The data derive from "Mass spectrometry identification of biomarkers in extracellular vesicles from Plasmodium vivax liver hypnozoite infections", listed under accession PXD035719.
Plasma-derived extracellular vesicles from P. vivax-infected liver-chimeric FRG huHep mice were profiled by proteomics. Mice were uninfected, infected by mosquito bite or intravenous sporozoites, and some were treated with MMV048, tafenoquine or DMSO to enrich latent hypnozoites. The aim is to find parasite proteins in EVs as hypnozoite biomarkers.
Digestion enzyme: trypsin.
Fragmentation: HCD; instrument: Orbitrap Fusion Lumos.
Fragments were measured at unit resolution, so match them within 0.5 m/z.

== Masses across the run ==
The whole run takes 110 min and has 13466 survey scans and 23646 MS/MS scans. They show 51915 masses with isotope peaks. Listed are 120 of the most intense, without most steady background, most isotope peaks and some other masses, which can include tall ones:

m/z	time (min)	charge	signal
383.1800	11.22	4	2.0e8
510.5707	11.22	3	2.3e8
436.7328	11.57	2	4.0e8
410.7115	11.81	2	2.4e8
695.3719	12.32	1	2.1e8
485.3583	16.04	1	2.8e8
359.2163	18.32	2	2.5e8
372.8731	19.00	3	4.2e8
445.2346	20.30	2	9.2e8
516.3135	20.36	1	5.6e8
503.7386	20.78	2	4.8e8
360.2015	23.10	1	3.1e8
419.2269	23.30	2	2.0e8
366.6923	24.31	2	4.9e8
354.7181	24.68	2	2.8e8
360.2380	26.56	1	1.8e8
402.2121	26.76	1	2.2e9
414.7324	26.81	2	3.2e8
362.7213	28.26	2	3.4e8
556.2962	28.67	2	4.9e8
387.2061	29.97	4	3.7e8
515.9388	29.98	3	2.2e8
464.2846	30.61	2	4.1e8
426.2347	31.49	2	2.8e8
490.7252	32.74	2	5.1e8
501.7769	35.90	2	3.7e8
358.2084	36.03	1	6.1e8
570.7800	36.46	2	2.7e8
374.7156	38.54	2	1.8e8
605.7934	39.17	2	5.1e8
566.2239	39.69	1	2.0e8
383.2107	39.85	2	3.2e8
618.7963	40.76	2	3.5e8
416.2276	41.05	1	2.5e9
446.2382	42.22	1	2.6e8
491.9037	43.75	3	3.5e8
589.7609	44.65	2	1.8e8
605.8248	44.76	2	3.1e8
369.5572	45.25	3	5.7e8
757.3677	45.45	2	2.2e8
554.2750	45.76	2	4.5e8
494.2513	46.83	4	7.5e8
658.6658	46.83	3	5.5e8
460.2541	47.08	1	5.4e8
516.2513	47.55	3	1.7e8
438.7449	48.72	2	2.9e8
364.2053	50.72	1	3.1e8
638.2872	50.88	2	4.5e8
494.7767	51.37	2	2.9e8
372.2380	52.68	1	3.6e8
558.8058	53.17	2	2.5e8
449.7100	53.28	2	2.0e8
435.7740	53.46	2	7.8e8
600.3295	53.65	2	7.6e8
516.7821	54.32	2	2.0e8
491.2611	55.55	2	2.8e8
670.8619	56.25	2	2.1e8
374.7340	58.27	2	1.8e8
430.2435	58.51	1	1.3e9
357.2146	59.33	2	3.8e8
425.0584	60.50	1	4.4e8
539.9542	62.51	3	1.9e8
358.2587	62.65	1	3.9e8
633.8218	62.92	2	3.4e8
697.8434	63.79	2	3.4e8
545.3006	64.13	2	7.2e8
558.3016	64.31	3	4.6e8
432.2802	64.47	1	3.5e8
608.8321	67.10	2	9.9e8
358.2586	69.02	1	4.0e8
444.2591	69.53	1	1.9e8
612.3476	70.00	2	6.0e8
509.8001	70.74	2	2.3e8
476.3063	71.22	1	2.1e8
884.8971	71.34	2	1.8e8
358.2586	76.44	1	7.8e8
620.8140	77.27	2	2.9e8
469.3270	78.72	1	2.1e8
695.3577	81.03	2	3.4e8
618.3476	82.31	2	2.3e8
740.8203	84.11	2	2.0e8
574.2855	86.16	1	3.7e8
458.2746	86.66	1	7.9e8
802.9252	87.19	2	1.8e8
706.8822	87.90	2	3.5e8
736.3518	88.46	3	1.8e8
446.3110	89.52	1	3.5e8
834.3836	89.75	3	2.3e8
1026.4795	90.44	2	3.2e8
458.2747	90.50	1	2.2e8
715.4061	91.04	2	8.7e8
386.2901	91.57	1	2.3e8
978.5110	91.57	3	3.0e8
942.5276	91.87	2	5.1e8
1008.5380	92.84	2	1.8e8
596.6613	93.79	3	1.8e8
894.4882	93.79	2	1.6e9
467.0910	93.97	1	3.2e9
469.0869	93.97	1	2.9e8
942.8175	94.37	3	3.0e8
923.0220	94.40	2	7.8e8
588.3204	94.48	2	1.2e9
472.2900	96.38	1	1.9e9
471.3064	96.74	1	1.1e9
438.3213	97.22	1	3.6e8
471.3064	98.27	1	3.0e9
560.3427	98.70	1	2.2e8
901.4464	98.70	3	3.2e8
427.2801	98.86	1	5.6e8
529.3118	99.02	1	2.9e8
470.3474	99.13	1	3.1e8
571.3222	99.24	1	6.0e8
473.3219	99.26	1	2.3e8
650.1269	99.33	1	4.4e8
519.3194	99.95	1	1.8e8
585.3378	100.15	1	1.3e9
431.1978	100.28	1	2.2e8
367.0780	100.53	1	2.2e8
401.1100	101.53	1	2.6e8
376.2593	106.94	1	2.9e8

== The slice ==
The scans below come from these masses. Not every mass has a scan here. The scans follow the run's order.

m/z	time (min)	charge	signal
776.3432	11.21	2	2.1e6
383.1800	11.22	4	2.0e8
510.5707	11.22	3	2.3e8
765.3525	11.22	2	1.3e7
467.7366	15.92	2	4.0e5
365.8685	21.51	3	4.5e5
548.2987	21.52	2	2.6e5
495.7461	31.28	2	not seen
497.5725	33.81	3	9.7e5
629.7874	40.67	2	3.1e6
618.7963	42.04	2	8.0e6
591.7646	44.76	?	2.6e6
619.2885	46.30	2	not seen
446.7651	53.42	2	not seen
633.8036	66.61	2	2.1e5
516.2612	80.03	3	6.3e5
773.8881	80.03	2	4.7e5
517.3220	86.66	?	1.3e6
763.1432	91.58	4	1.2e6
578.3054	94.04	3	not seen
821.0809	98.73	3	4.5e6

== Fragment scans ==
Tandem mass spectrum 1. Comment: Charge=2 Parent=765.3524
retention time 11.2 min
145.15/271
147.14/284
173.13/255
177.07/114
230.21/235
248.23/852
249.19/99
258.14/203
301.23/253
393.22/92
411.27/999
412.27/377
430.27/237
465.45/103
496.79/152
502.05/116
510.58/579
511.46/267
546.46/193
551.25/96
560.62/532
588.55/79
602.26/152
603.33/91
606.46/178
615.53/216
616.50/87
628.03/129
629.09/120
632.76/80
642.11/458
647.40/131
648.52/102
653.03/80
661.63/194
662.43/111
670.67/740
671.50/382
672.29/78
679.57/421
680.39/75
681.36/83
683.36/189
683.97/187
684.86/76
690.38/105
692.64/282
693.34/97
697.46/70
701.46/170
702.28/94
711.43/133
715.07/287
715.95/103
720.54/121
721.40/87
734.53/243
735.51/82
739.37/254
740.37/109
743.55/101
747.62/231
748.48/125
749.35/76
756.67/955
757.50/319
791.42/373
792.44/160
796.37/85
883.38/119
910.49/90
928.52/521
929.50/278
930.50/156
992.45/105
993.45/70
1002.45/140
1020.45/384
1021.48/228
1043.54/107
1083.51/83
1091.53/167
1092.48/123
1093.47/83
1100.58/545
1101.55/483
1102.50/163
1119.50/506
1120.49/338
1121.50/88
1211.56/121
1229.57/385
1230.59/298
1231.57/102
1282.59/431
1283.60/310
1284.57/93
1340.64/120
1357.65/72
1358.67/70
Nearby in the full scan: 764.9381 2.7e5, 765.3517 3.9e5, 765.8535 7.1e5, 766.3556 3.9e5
Peak annotations: y3 at 411.27, precursor-H2O++ at 756.67, y2 at 248.23, y10 at 1100.58, y8 at 928.52, b11 at 1119.50, y10 iso1 at 1101.55, b12++ at 642.11, b12 at 1282.59, y12++ at 679.57, y11 at 1229.57, b10 at 1020.45, y3 iso1 at 412.27, y7 at 791.42, b11 iso1 at 1120.49, b12 iso1 at 1283.60, y11 iso1 at 1230.59, y13++ at 715.07, y1 at 147.14, y8 iso1 at 929.50, a2 at 145.15, b2 at 173.13, b7 at 739.37, b3 at 301.23, y6 at 734.53, b4 at 430.27, y2-H2O at 230.21, b10 iso1 at 1021.48, y11++ at 615.53, a11 at 1091.53, y7 iso1 at 792.44, b6 at 602.26, b10-H2O at 1002.45, y5 at 647.40, y11-H2O at 1211.56, y12-NH3 at 1340.64, b9 at 883.38, b7 iso1 at 740.37, y9 at 1043.54, a10 at 992.45, y3-H2O at 393.22, y8-H2O at 910.49, b8 at 796.37, y10-NH3 at 1083.51, y6 iso1 at 735.51, y12 at 1357.65, y12 iso1 at 1358.67
Suggested sequence: TAQEGDHGSHVYTK
Chance of being right: 0.99

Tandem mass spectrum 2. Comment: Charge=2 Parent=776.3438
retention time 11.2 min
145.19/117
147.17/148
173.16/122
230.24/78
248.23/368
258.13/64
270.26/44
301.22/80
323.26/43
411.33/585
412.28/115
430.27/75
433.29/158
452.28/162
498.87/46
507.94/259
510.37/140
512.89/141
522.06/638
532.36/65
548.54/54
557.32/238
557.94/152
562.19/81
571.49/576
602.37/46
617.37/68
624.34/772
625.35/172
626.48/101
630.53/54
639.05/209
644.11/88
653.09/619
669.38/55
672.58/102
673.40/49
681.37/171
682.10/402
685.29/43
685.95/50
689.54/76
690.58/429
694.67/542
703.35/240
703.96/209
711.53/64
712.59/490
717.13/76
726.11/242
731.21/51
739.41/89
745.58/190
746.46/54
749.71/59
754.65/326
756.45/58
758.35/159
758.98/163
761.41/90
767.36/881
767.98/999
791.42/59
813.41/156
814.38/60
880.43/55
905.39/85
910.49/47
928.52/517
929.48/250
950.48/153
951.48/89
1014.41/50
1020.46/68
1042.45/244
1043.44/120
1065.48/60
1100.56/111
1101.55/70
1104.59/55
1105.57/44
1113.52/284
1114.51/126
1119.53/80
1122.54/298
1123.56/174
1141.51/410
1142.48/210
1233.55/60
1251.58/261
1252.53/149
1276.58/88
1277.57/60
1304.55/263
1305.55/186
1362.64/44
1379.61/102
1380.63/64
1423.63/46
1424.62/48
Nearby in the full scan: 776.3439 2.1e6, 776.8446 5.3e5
Against scan 1, the neutral mass is about 21.98 Da heavier. Recurring here: scan 1's b2, b3, b4, y1, y2, y3, y7 and y8. Shifted by that mass: scan 1's b6 to 624.34, b7 to 761.41, b9 to 905.39, b10 to 1042.45, b11 to 1141.51.
Peak annotations: precursor-H2O++ at 767.36, b6 at 624.34, b10++ at 522.06, b12++ at 653.09, y3 at 411.33, b11++ at 571.49, y8 at 928.52, y12++ at 690.58, b11 at 1141.51, y2 at 248.23, y10 at 1122.54, a11 at 1113.52, b12 at 1304.55, y11 at 1251.58, y8 iso1 at 929.48, b10 at 1042.45, y13++ at 726.11, b13++ at 703.35, b11 iso1 at 1142.48, b12 iso1 at 1305.55, y10 iso1 at 1123.56, b6 iso1 at 625.35, y12-H2O++ at 681.37, y11 iso1 at 1252.53, y1 at 147.17, y4 at 510.37, b2 at 173.16, b10 iso1 at 1043.44, a2 at 145.19, y12 at 1379.61, b7 at 761.41, a12 at 1276.58, b9 at 905.39, b3 at 301.22, y2-H2O at 230.24, b4 at 430.27, y12 iso1 at 1380.63, y9 at 1065.48, y11-H2O at 1233.55, y7 at 791.42, y10-H2O at 1104.59, a10 at 1014.41, y8-H2O at 910.49, y12-NH3 at 1362.64
Suggested sequence: TAQEGDHGSHVYTK and a sodium ion in place of a proton (+21.982 Da), position not fixed by the fragments
Chance of being right: 0.90

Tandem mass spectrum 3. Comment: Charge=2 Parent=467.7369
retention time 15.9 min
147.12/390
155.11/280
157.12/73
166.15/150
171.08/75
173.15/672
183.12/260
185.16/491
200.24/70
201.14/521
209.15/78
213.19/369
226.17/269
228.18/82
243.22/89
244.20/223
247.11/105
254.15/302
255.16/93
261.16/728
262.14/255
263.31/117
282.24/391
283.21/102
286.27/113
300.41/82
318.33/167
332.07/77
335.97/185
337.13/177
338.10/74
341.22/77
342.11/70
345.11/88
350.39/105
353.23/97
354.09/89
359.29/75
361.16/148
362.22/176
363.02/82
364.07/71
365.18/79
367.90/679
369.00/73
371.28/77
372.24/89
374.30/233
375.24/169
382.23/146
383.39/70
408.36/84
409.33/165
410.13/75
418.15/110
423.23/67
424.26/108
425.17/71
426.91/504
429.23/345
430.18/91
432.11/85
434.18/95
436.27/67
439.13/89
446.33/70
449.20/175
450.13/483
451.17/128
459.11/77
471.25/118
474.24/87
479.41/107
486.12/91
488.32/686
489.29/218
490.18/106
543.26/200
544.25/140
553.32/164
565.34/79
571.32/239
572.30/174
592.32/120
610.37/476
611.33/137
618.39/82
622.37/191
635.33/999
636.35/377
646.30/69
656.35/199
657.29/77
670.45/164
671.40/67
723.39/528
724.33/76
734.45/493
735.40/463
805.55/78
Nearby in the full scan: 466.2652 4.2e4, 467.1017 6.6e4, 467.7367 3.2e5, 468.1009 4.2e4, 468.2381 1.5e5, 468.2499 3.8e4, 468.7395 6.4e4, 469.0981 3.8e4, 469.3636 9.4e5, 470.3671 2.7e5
Peak annotations: y5 at 635.33, y2 at 261.16, y4 at 488.32, y6++ at 367.90, a2 at 173.15, b2 at 201.14, y6 at 734.45, b3-H2O at 282.24, y1 at 147.12, y5 iso1 at 636.35, b4-H2O at 429.23, b2-H2O at 183.12, y3 at 374.30, y2-NH3 at 244.20, y4 iso1 at 489.29, b5-H2O at 543.26, b6-H2O at 656.35, y5++ at 318.33, y4-NH3 at 471.25, b4-H2O iso1 at 430.18, y2-H2O at 243.22, y7 at 805.55
Suggested sequence: EAVM(ox)NINK
Chance of being right: 0.99

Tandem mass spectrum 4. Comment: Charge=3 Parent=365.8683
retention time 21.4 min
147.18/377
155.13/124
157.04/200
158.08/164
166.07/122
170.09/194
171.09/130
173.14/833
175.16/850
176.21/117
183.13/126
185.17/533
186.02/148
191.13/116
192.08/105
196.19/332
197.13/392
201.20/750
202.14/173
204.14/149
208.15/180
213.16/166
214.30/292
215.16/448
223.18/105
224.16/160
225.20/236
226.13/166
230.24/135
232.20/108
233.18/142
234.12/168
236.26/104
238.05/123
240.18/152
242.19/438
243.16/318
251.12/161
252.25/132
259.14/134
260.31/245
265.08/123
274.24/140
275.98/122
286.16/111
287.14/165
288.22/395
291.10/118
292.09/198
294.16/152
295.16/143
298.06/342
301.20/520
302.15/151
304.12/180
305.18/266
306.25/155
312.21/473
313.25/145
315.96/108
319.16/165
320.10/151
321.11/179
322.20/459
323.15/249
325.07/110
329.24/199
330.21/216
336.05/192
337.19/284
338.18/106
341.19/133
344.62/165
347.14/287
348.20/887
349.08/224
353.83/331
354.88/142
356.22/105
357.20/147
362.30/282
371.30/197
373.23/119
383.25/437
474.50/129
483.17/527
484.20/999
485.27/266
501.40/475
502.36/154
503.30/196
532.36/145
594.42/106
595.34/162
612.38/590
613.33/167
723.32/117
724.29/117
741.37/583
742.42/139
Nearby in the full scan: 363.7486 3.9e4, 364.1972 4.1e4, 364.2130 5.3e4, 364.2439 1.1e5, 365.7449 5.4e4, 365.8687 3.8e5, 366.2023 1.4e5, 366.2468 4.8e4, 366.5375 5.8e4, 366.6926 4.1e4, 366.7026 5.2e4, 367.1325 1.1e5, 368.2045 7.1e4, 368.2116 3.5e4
Peak annotations: y4 at 484.20, b6-H2O++ at 348.20, y1 at 175.16, y5 or b5 at 612.38, y6 at 741.37, y2 at 312.21, b2 at 242.19, y3 at 383.25, y4 iso1 at 485.27, y6++ at 371.30, b2-H2O at 224.16, y2-H2O at 294.16, b6++ at 357.20, y6 iso1 at 742.42
Suggested sequence: LQIEQTAHR
Chance of being right: 0.99

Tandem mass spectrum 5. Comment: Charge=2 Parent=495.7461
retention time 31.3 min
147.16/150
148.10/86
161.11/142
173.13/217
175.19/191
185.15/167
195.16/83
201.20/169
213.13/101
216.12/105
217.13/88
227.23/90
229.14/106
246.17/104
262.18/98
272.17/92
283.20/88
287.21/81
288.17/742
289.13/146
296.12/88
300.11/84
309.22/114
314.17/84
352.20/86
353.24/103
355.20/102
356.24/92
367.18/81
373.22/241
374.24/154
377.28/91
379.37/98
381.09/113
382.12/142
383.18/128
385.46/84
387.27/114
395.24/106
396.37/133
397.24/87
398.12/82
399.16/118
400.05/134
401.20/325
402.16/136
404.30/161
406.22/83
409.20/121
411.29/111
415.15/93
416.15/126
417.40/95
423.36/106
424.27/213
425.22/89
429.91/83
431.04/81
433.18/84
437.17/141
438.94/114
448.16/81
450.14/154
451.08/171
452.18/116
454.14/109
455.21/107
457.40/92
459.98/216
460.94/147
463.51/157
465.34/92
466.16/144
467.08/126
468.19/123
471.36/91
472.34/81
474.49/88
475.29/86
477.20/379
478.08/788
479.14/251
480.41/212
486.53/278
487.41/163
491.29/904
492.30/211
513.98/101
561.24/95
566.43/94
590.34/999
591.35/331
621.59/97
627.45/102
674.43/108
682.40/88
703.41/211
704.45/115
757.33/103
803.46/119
Peak annotations: y6 at 590.34, y5 at 491.29, b3 at 288.17, y6 iso1 at 591.35, b4 at 401.20, a4 at 373.22, b2 at 173.13, y5 iso1 at 492.30, y7 at 703.41, y1 at 175.19, y4 at 404.30, y7 iso1 at 704.45, y4-NH3 at 387.27, b7 at 674.43, y2 at 246.17
Suggested sequence: N(deam)GDIVSSAAR
Chance of being right: 0.98

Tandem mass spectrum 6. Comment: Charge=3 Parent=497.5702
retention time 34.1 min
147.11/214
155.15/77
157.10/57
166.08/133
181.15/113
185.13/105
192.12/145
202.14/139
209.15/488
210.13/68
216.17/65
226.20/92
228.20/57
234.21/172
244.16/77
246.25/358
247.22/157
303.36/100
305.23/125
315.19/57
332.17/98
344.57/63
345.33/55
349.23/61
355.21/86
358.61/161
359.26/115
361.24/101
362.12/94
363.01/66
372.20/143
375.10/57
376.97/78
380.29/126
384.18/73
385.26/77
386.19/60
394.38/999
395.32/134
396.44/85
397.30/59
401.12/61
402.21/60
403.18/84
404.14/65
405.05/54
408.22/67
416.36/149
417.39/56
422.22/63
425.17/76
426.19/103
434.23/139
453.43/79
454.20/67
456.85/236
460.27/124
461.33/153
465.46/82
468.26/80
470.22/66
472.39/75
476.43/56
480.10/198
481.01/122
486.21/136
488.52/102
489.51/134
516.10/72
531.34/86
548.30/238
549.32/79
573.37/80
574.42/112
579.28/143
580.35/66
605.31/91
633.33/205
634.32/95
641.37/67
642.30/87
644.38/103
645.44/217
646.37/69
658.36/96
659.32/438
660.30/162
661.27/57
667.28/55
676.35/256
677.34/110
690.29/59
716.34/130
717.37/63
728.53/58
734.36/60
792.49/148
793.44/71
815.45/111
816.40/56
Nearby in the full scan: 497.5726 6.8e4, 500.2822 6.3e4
Peak annotations: no assignments
Suggested sequence: unidentified

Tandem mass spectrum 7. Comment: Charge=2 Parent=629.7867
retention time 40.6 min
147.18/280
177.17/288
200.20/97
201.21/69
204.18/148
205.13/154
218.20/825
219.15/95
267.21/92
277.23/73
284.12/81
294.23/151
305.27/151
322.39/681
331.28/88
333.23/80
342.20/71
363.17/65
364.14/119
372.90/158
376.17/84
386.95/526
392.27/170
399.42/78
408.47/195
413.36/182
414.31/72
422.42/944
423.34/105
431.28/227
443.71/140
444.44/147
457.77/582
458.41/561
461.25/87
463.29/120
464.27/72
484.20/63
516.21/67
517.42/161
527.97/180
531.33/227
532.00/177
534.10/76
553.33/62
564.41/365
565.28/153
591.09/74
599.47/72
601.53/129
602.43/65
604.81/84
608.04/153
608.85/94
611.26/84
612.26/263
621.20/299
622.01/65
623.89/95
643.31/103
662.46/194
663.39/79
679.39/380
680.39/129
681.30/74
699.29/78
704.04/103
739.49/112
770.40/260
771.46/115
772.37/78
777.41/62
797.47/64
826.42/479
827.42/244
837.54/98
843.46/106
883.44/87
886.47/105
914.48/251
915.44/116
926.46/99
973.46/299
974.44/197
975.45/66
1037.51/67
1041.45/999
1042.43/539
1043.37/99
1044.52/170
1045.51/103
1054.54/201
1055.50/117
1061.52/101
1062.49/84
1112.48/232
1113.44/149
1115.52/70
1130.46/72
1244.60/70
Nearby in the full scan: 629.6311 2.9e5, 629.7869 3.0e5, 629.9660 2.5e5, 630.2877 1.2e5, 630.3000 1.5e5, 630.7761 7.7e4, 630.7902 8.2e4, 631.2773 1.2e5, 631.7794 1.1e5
Peak annotations: b10 at 1041.45, y2 at 218.20, b10 iso1 at 1042.43, a2 at 177.17, y1 at 147.18, y7 at 770.40, b11 at 1112.48, y10 at 1054.54, y10++ at 527.97, b2 at 205.13, b11 iso1 at 1113.44, y11++ at 601.53, y10 iso1 at 1055.50, y7 iso1 at 771.46, b7-H2O at 643.31, b9 at 926.46, y2-H2O at 200.20, y8 at 883.44, a5 at 461.25, b4 at 376.17, y3 at 333.23, y6 at 699.29, y10-NH3 at 1037.51, y4 at 484.20
Suggested sequence: GFGNIATNEDAK, carrying a sodium ion in place of a proton (+21.982 Da) at an undetermined site
Chance of being right: 0.90

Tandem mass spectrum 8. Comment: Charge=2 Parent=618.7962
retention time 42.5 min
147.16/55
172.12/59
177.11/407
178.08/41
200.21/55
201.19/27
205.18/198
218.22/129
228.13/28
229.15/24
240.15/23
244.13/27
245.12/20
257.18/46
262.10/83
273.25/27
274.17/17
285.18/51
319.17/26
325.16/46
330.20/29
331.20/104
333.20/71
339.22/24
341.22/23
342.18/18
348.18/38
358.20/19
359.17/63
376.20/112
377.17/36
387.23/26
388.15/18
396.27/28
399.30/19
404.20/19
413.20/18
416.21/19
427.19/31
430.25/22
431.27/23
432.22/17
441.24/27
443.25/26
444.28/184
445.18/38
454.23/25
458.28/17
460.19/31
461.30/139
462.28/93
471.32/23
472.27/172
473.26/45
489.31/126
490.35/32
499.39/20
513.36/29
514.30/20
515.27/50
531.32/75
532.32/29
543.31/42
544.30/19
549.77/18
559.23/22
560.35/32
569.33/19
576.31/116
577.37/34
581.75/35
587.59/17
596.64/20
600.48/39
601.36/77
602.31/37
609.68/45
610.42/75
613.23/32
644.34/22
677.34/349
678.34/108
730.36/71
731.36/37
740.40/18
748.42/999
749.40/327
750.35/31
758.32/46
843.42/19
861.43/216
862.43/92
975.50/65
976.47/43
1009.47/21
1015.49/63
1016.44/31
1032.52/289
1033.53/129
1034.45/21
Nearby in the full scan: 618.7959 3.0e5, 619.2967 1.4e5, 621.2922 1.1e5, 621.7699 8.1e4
Relative to scan 7, this peptide measures about 21.98 Da lighter. The peaks in common include scan 7's b2, b4, y1, y2 and y3. Moved by the same mass: that scan's y4 to 462.28, y6 to 677.34, y7 to 748.42, y8 to 861.43, y10 to 1032.52.
Peak annotations: y7 at 748.42, a2 at 177.11, y6 at 677.34, y7 iso1 at 749.40, y10 at 1032.52, y8 at 861.43, b2 at 205.18, y4-H2O at 444.28, b5-NH3 at 472.27, a5 at 461.30, y10 iso1 at 1033.53, y2 at 218.22, b5 at 489.31, y5 at 576.31, b4 at 376.20, y6 iso1 at 678.34, y4 at 462.28, y8 iso1 at 862.43, b3 at 262.10, y3 at 333.20, y7-H2O at 730.36, y9 at 975.50, b4-NH3 at 359.17, y10-NH3 at 1015.49, y1 at 147.16, y2-H2O at 200.21, b8-NH3 at 758.32, b5-NH3 iso1 at 473.26, y9 iso1 at 976.47, b6-NH3 at 543.31, a4 at 348.18, b4 iso1 at 377.17, y5 iso1 at 577.37, b6 at 560.35, b5 iso1 at 490.35, y10-NH3 iso1 at 1016.44, b3-H2O at 244.13, b5-H2O at 471.32, y5-NH3 at 559.23, b7-NH3 at 644.34, b4-H2O at 358.20, b6-NH3 iso1 at 544.30
Suggested sequence: GFGNIATNEDAK
Chance of being right: 0.99

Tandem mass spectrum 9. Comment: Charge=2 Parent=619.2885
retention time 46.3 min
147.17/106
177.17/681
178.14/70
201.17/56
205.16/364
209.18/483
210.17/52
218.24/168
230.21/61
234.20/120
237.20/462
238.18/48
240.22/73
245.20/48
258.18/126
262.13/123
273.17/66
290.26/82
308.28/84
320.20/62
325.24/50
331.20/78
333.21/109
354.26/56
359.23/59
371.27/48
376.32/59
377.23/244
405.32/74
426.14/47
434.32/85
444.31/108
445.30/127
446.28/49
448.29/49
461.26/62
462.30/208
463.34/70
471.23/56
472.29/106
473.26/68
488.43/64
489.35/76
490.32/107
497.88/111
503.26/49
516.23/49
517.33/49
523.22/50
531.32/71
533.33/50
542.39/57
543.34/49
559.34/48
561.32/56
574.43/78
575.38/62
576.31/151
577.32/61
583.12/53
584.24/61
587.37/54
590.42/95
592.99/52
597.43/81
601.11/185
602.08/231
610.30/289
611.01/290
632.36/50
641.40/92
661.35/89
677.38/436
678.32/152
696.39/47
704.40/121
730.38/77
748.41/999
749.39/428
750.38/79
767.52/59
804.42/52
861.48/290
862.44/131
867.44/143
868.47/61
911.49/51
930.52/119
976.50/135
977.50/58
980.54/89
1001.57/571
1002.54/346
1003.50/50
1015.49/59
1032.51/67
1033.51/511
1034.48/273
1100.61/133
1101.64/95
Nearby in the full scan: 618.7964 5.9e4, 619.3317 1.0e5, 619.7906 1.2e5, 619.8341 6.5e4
Against scan 8, the neutral mass is about 0.98 Da heavier. Shared peaks include that scan's y1, y2, y3, y4, y5, y6, y7 and y8.
Peak annotations: y7 at 748.41, a2 at 177.17, y10 at 1033.51, y6 at 677.38, y7 iso1 at 749.39, b2 at 205.16, y8 at 861.48, precursor-H2O++ at 610.30, y10 iso1 at 1034.48, b4 at 377.23, y4 at 462.30, y2 at 218.24, y6 iso1 at 678.32, y5 at 576.31, y9 at 976.50, y8 iso1 at 862.44, y4-NH3 at 445.30, b3 at 262.13, a3 at 234.20, y3 at 333.21, y4-H2O at 444.31, b5 at 490.32, y1 at 147.17, b5-H2O at 472.29, y7-H2O at 730.38, y4 iso1 at 463.34, y5 iso1 at 577.32, y10-H2O at 1015.49, b4-H2O at 359.23, y9 iso1 at 977.50, y2-NH3 at 201.17, b6 at 561.32, a6 at 533.33, y4-NH3 iso1 at 446.28, y5-NH3 at 559.34
Suggested sequence: GFGN(deam)IATNEDAK
Chance of being right: 0.95

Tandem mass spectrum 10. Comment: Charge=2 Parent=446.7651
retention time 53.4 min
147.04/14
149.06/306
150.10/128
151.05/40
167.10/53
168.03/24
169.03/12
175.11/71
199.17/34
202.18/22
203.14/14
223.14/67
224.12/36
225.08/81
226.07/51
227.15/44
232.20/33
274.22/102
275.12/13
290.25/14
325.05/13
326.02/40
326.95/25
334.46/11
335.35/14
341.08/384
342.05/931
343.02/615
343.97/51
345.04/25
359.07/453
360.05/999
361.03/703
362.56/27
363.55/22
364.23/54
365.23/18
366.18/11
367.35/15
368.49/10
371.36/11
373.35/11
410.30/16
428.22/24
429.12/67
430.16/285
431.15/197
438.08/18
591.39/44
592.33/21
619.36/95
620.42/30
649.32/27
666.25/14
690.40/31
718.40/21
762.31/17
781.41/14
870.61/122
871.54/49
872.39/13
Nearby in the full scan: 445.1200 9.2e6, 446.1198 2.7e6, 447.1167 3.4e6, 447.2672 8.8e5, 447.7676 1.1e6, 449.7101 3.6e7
Peak annotations: no assignments
Suggested sequence: no peptide assigned

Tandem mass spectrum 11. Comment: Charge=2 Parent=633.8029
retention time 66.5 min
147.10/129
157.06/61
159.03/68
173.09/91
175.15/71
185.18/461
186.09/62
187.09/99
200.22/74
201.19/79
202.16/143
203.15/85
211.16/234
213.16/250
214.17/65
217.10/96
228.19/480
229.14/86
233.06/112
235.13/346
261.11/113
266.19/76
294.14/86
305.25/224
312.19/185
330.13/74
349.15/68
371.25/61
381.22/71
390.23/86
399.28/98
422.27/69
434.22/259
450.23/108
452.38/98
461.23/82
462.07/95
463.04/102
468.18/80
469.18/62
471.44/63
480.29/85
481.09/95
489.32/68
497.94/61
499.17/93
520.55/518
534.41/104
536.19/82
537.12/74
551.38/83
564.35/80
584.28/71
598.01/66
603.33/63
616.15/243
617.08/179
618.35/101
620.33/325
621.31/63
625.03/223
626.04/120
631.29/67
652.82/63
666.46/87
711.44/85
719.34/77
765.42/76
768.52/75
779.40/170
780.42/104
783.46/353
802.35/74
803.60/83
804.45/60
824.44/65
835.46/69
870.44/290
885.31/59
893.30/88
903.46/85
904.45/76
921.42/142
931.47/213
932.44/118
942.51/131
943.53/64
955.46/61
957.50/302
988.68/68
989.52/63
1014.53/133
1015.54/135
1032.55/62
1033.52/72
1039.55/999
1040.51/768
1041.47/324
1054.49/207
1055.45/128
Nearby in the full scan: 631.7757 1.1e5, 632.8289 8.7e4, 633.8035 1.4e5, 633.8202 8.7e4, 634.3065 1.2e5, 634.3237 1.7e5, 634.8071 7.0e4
Peak annotations: a2 at 185.18, y2 at 235.13, b2 at 213.16, precursor-H2O++ at 625.03, b8 at 931.47, y9 at 1054.49, b3 at 312.19, b9-H2O at 1014.53, y9 iso1 at 1055.45, b8 iso1 at 932.44, a4 at 399.28, y2-H2O at 217.10, y4 at 499.17, b3-H2O at 294.14, b6 at 711.44, a8 at 903.46, b5 at 564.35, b7 at 768.52, y10++ at 584.28, b9 at 1032.55, y8 at 955.46
Suggested sequence: VLVDHFGYTTD
Chance of being right: 0.99

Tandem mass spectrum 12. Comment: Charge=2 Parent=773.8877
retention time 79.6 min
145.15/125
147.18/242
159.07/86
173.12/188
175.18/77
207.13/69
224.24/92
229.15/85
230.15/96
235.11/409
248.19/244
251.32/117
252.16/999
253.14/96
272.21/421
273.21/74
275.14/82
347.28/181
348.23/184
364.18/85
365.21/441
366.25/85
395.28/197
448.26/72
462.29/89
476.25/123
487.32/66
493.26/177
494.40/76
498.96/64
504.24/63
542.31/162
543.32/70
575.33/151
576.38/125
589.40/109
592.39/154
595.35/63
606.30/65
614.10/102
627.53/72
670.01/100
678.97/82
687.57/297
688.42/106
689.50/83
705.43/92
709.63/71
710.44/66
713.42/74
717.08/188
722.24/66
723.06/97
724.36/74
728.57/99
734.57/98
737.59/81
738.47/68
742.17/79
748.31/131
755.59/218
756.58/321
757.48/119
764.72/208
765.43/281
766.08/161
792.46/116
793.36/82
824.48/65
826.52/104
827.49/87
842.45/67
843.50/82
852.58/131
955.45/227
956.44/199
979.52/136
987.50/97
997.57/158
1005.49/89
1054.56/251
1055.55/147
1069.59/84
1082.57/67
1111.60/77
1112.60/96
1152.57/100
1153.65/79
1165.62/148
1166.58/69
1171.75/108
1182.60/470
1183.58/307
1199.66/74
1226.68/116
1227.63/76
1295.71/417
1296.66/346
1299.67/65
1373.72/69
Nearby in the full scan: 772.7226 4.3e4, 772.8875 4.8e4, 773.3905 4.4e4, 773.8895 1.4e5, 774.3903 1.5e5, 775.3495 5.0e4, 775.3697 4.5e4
Peak annotations: b2 at 252.16, y9 at 1182.60, b3 at 365.21, y10 at 1295.71, b2-NH3 at 235.11, y10 iso1 at 1296.66, y9 iso1 at 1183.58, y8 at 1054.56, y2 at 248.19, y1 at 147.18, y7 at 955.45, y3 at 395.28, y11++ at 717.08, b3-NH3 at 348.23, b3-H2O at 347.28, b4 at 493.26, y4 at 542.31, b5 at 592.39, b5-NH3 at 575.33, y9-NH3 at 1165.62, y8 iso1 at 1055.55, b4-NH3 at 476.25, y6 at 792.46, b9 at 1152.57, b8-H2O at 987.50, y2-H2O at 230.15, y5 at 705.43, a2 at 224.24, b8 at 1005.49, b3 iso1 at 366.25, b9 iso1 at 1153.65, b4 iso1 at 494.40, y4 iso1 at 543.32, y9-NH3 iso1 at 1166.58, b7 at 842.45, b10 at 1299.67, b7-H2O at 824.48
Suggested sequence: NHLQVYSYFFTK
Chance of being right: 0.99

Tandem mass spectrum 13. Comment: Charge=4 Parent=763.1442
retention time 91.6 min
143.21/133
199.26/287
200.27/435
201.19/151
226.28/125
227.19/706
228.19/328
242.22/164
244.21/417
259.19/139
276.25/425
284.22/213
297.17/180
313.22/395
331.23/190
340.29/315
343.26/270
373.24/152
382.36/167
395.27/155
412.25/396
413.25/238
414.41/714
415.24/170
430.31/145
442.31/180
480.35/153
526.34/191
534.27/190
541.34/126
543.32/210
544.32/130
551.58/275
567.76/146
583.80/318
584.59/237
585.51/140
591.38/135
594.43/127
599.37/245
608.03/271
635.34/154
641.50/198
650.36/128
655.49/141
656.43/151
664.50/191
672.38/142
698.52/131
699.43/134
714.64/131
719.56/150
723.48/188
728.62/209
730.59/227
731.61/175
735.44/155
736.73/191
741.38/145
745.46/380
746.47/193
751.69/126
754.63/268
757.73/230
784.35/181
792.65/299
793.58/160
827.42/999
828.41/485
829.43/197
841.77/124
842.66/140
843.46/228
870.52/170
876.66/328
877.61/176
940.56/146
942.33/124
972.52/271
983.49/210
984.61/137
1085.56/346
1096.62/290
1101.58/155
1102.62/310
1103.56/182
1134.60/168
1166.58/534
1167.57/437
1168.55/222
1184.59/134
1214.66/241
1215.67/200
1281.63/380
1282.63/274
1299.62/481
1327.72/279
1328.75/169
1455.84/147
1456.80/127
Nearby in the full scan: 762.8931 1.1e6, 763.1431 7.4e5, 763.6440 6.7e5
Peak annotations: y7 at 827.42, y7++ at 414.41, y10 at 1166.58, y7 iso1 at 828.41, y10 iso1 at 1167.57, b2 at 276.25, b15-H2O++ at 876.66, y10++ at 583.80, b19-H2O++ at 1102.62, b13++ at 792.65, b11 at 1327.72, b9++ at 551.58, b10++ at 608.03, b10 at 1214.66, b12++ at 728.62, b10 iso1 at 1215.67, b11++ at 664.50, b11 iso1 at 1328.75, b9 at 1101.58, b12 at 1455.84, y8 at 940.56, b2-NH3 at 259.19, b12 iso1 at 1456.80, b16++ at 942.33
Suggested sequence: FQVDNNNRLLLQQVSLPELPGEYSM(ox)K isolated at M+1
Chance of being right: 0.85

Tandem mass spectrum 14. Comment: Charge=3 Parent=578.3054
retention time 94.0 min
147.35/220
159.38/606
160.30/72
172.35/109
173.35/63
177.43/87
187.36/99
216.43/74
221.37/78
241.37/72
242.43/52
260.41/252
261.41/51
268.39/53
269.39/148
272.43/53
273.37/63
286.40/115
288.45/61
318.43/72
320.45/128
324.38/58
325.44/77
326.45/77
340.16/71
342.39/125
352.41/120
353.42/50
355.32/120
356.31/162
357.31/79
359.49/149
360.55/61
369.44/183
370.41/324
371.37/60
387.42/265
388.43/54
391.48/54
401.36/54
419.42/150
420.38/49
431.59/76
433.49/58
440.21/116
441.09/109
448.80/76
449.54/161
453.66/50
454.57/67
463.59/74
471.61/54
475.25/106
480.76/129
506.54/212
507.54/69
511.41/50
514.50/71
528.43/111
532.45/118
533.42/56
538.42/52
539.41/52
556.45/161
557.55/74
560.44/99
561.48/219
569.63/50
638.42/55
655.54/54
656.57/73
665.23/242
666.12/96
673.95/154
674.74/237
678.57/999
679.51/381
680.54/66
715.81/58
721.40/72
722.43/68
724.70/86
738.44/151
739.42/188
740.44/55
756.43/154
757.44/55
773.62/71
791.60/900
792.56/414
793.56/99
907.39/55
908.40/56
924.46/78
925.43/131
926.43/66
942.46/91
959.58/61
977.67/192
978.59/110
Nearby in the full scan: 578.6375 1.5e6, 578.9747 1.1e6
Peak annotations: y6 at 678.57, y7 at 791.60, Imm-W at 159.38, y7 iso1 at 792.56, y6 iso1 at 679.51, b5 at 387.42, y2 at 260.41, y1 at 147.35, y4 at 506.54, y8 at 977.67, b9 at 756.43, y12++ at 673.95, y3 at 359.49, y3-NH3 at 342.39, b4 at 286.40, b11++ at 528.43, y8 iso1 at 978.59, b3 at 172.35, y5-NH3 at 560.44, b10 at 942.46, y13++ at 724.70, y4 iso1 at 507.54, b9 iso1 at 757.44, b8 at 655.54, b5 iso1 at 388.43
Suggested sequence: GGGNTPGNTWLTAFVLK
Chance of being right: 0.99

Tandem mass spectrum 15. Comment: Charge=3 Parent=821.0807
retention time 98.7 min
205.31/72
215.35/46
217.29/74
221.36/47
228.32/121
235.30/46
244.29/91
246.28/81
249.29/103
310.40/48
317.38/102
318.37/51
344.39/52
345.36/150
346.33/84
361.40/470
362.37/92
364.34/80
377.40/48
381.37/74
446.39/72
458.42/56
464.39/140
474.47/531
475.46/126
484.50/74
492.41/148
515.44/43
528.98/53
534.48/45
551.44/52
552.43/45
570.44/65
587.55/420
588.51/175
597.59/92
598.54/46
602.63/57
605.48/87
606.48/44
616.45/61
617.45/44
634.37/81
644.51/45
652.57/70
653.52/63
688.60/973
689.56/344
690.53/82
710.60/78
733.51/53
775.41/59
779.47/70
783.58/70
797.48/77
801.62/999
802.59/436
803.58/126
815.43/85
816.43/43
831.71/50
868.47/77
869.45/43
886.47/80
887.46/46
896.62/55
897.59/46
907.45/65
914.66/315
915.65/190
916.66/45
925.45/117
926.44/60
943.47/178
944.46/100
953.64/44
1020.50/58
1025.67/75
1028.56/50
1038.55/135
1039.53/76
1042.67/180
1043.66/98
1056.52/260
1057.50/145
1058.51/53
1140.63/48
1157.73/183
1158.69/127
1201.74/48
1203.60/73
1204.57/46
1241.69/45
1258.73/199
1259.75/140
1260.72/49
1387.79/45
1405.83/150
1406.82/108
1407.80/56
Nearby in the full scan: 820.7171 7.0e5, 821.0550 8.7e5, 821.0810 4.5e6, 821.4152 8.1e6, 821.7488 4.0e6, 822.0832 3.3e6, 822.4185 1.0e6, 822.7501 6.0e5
Peak annotations: y7 at 801.62, y6 at 688.60, y4 at 474.47, y3 at 361.40, y7 iso1 at 802.59, y5 at 587.55, y6 iso1 at 689.56, y8 at 914.66, b11 at 1056.52, y11 at 1258.73, y8 iso1 at 915.65, y10 or b22++ at 1157.73, y9 at 1042.67, b10 at 943.47, y5 iso1 at 588.51, y12 at 1405.83, b11 iso1 at 1057.50, y11 iso1 at 1259.75, b5 at 464.39, b11-H2O at 1038.55, y4 iso1 at 475.46, b3-H2O at 228.32, b10-H2O at 925.45, y12 iso1 at 1406.82, b4 at 317.38, b10 iso1 at 944.46, y9 iso1 at 1043.66, y3 iso1 at 362.37, b7-H2O at 634.37, b3 at 246.28, b9 at 886.47, b8-H2O at 797.48, b9-H2O at 868.47, b11-H2O iso1 at 1039.53, y9-NH3 at 1025.67, b12 at 1203.60, y2 at 205.31, y7-H2O at 783.58, b10-H2O iso1 at 926.44, b11++ at 528.98, b6 at 551.44, b12 iso1 at 1204.57, b9-H2O iso1 at 869.45
Suggested sequence: SSAAM(ox)STYAGIFTDQLLTLLRGE
Chance of being right: 0.99

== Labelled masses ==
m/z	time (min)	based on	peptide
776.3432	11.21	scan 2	TAQEGDHGSHVYTK + a sodium ion in place of a proton (+21.982 Da) (site open)
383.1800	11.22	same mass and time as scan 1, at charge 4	TAQEGDHGSHVYTK
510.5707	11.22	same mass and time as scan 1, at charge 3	TAQEGDHGSHVYTK
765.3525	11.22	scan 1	TAQEGDHGSHVYTK
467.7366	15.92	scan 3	EAVM(ox)NINK
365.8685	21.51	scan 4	LQIEQTAHR
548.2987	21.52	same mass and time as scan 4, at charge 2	LQIEQTAHR
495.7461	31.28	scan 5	N(deam)GDIVSSAAR
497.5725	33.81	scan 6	unknown
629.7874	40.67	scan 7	GFGNIATNEDAK and a sodium ion in place of a proton (+21.982 Da), position not fixed by the fragments
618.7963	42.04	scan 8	GFGNIATNEDAK
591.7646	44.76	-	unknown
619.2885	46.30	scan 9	GFGN(deam)IATNEDAK
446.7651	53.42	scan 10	unknown
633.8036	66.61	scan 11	VLVDHFGYTTD
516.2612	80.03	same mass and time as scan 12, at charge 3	NHLQVYSYFFTK
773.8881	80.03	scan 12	NHLQVYSYFFTK
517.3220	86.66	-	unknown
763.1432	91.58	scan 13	FQVDNNNRLLLQQVSLPELPGEYSM(ox)K isolated at M+1
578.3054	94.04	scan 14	GGGNTPGNTWLTAFVLK
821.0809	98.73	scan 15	SSAAM(ox)STYAGIFTDQLLTLLRGE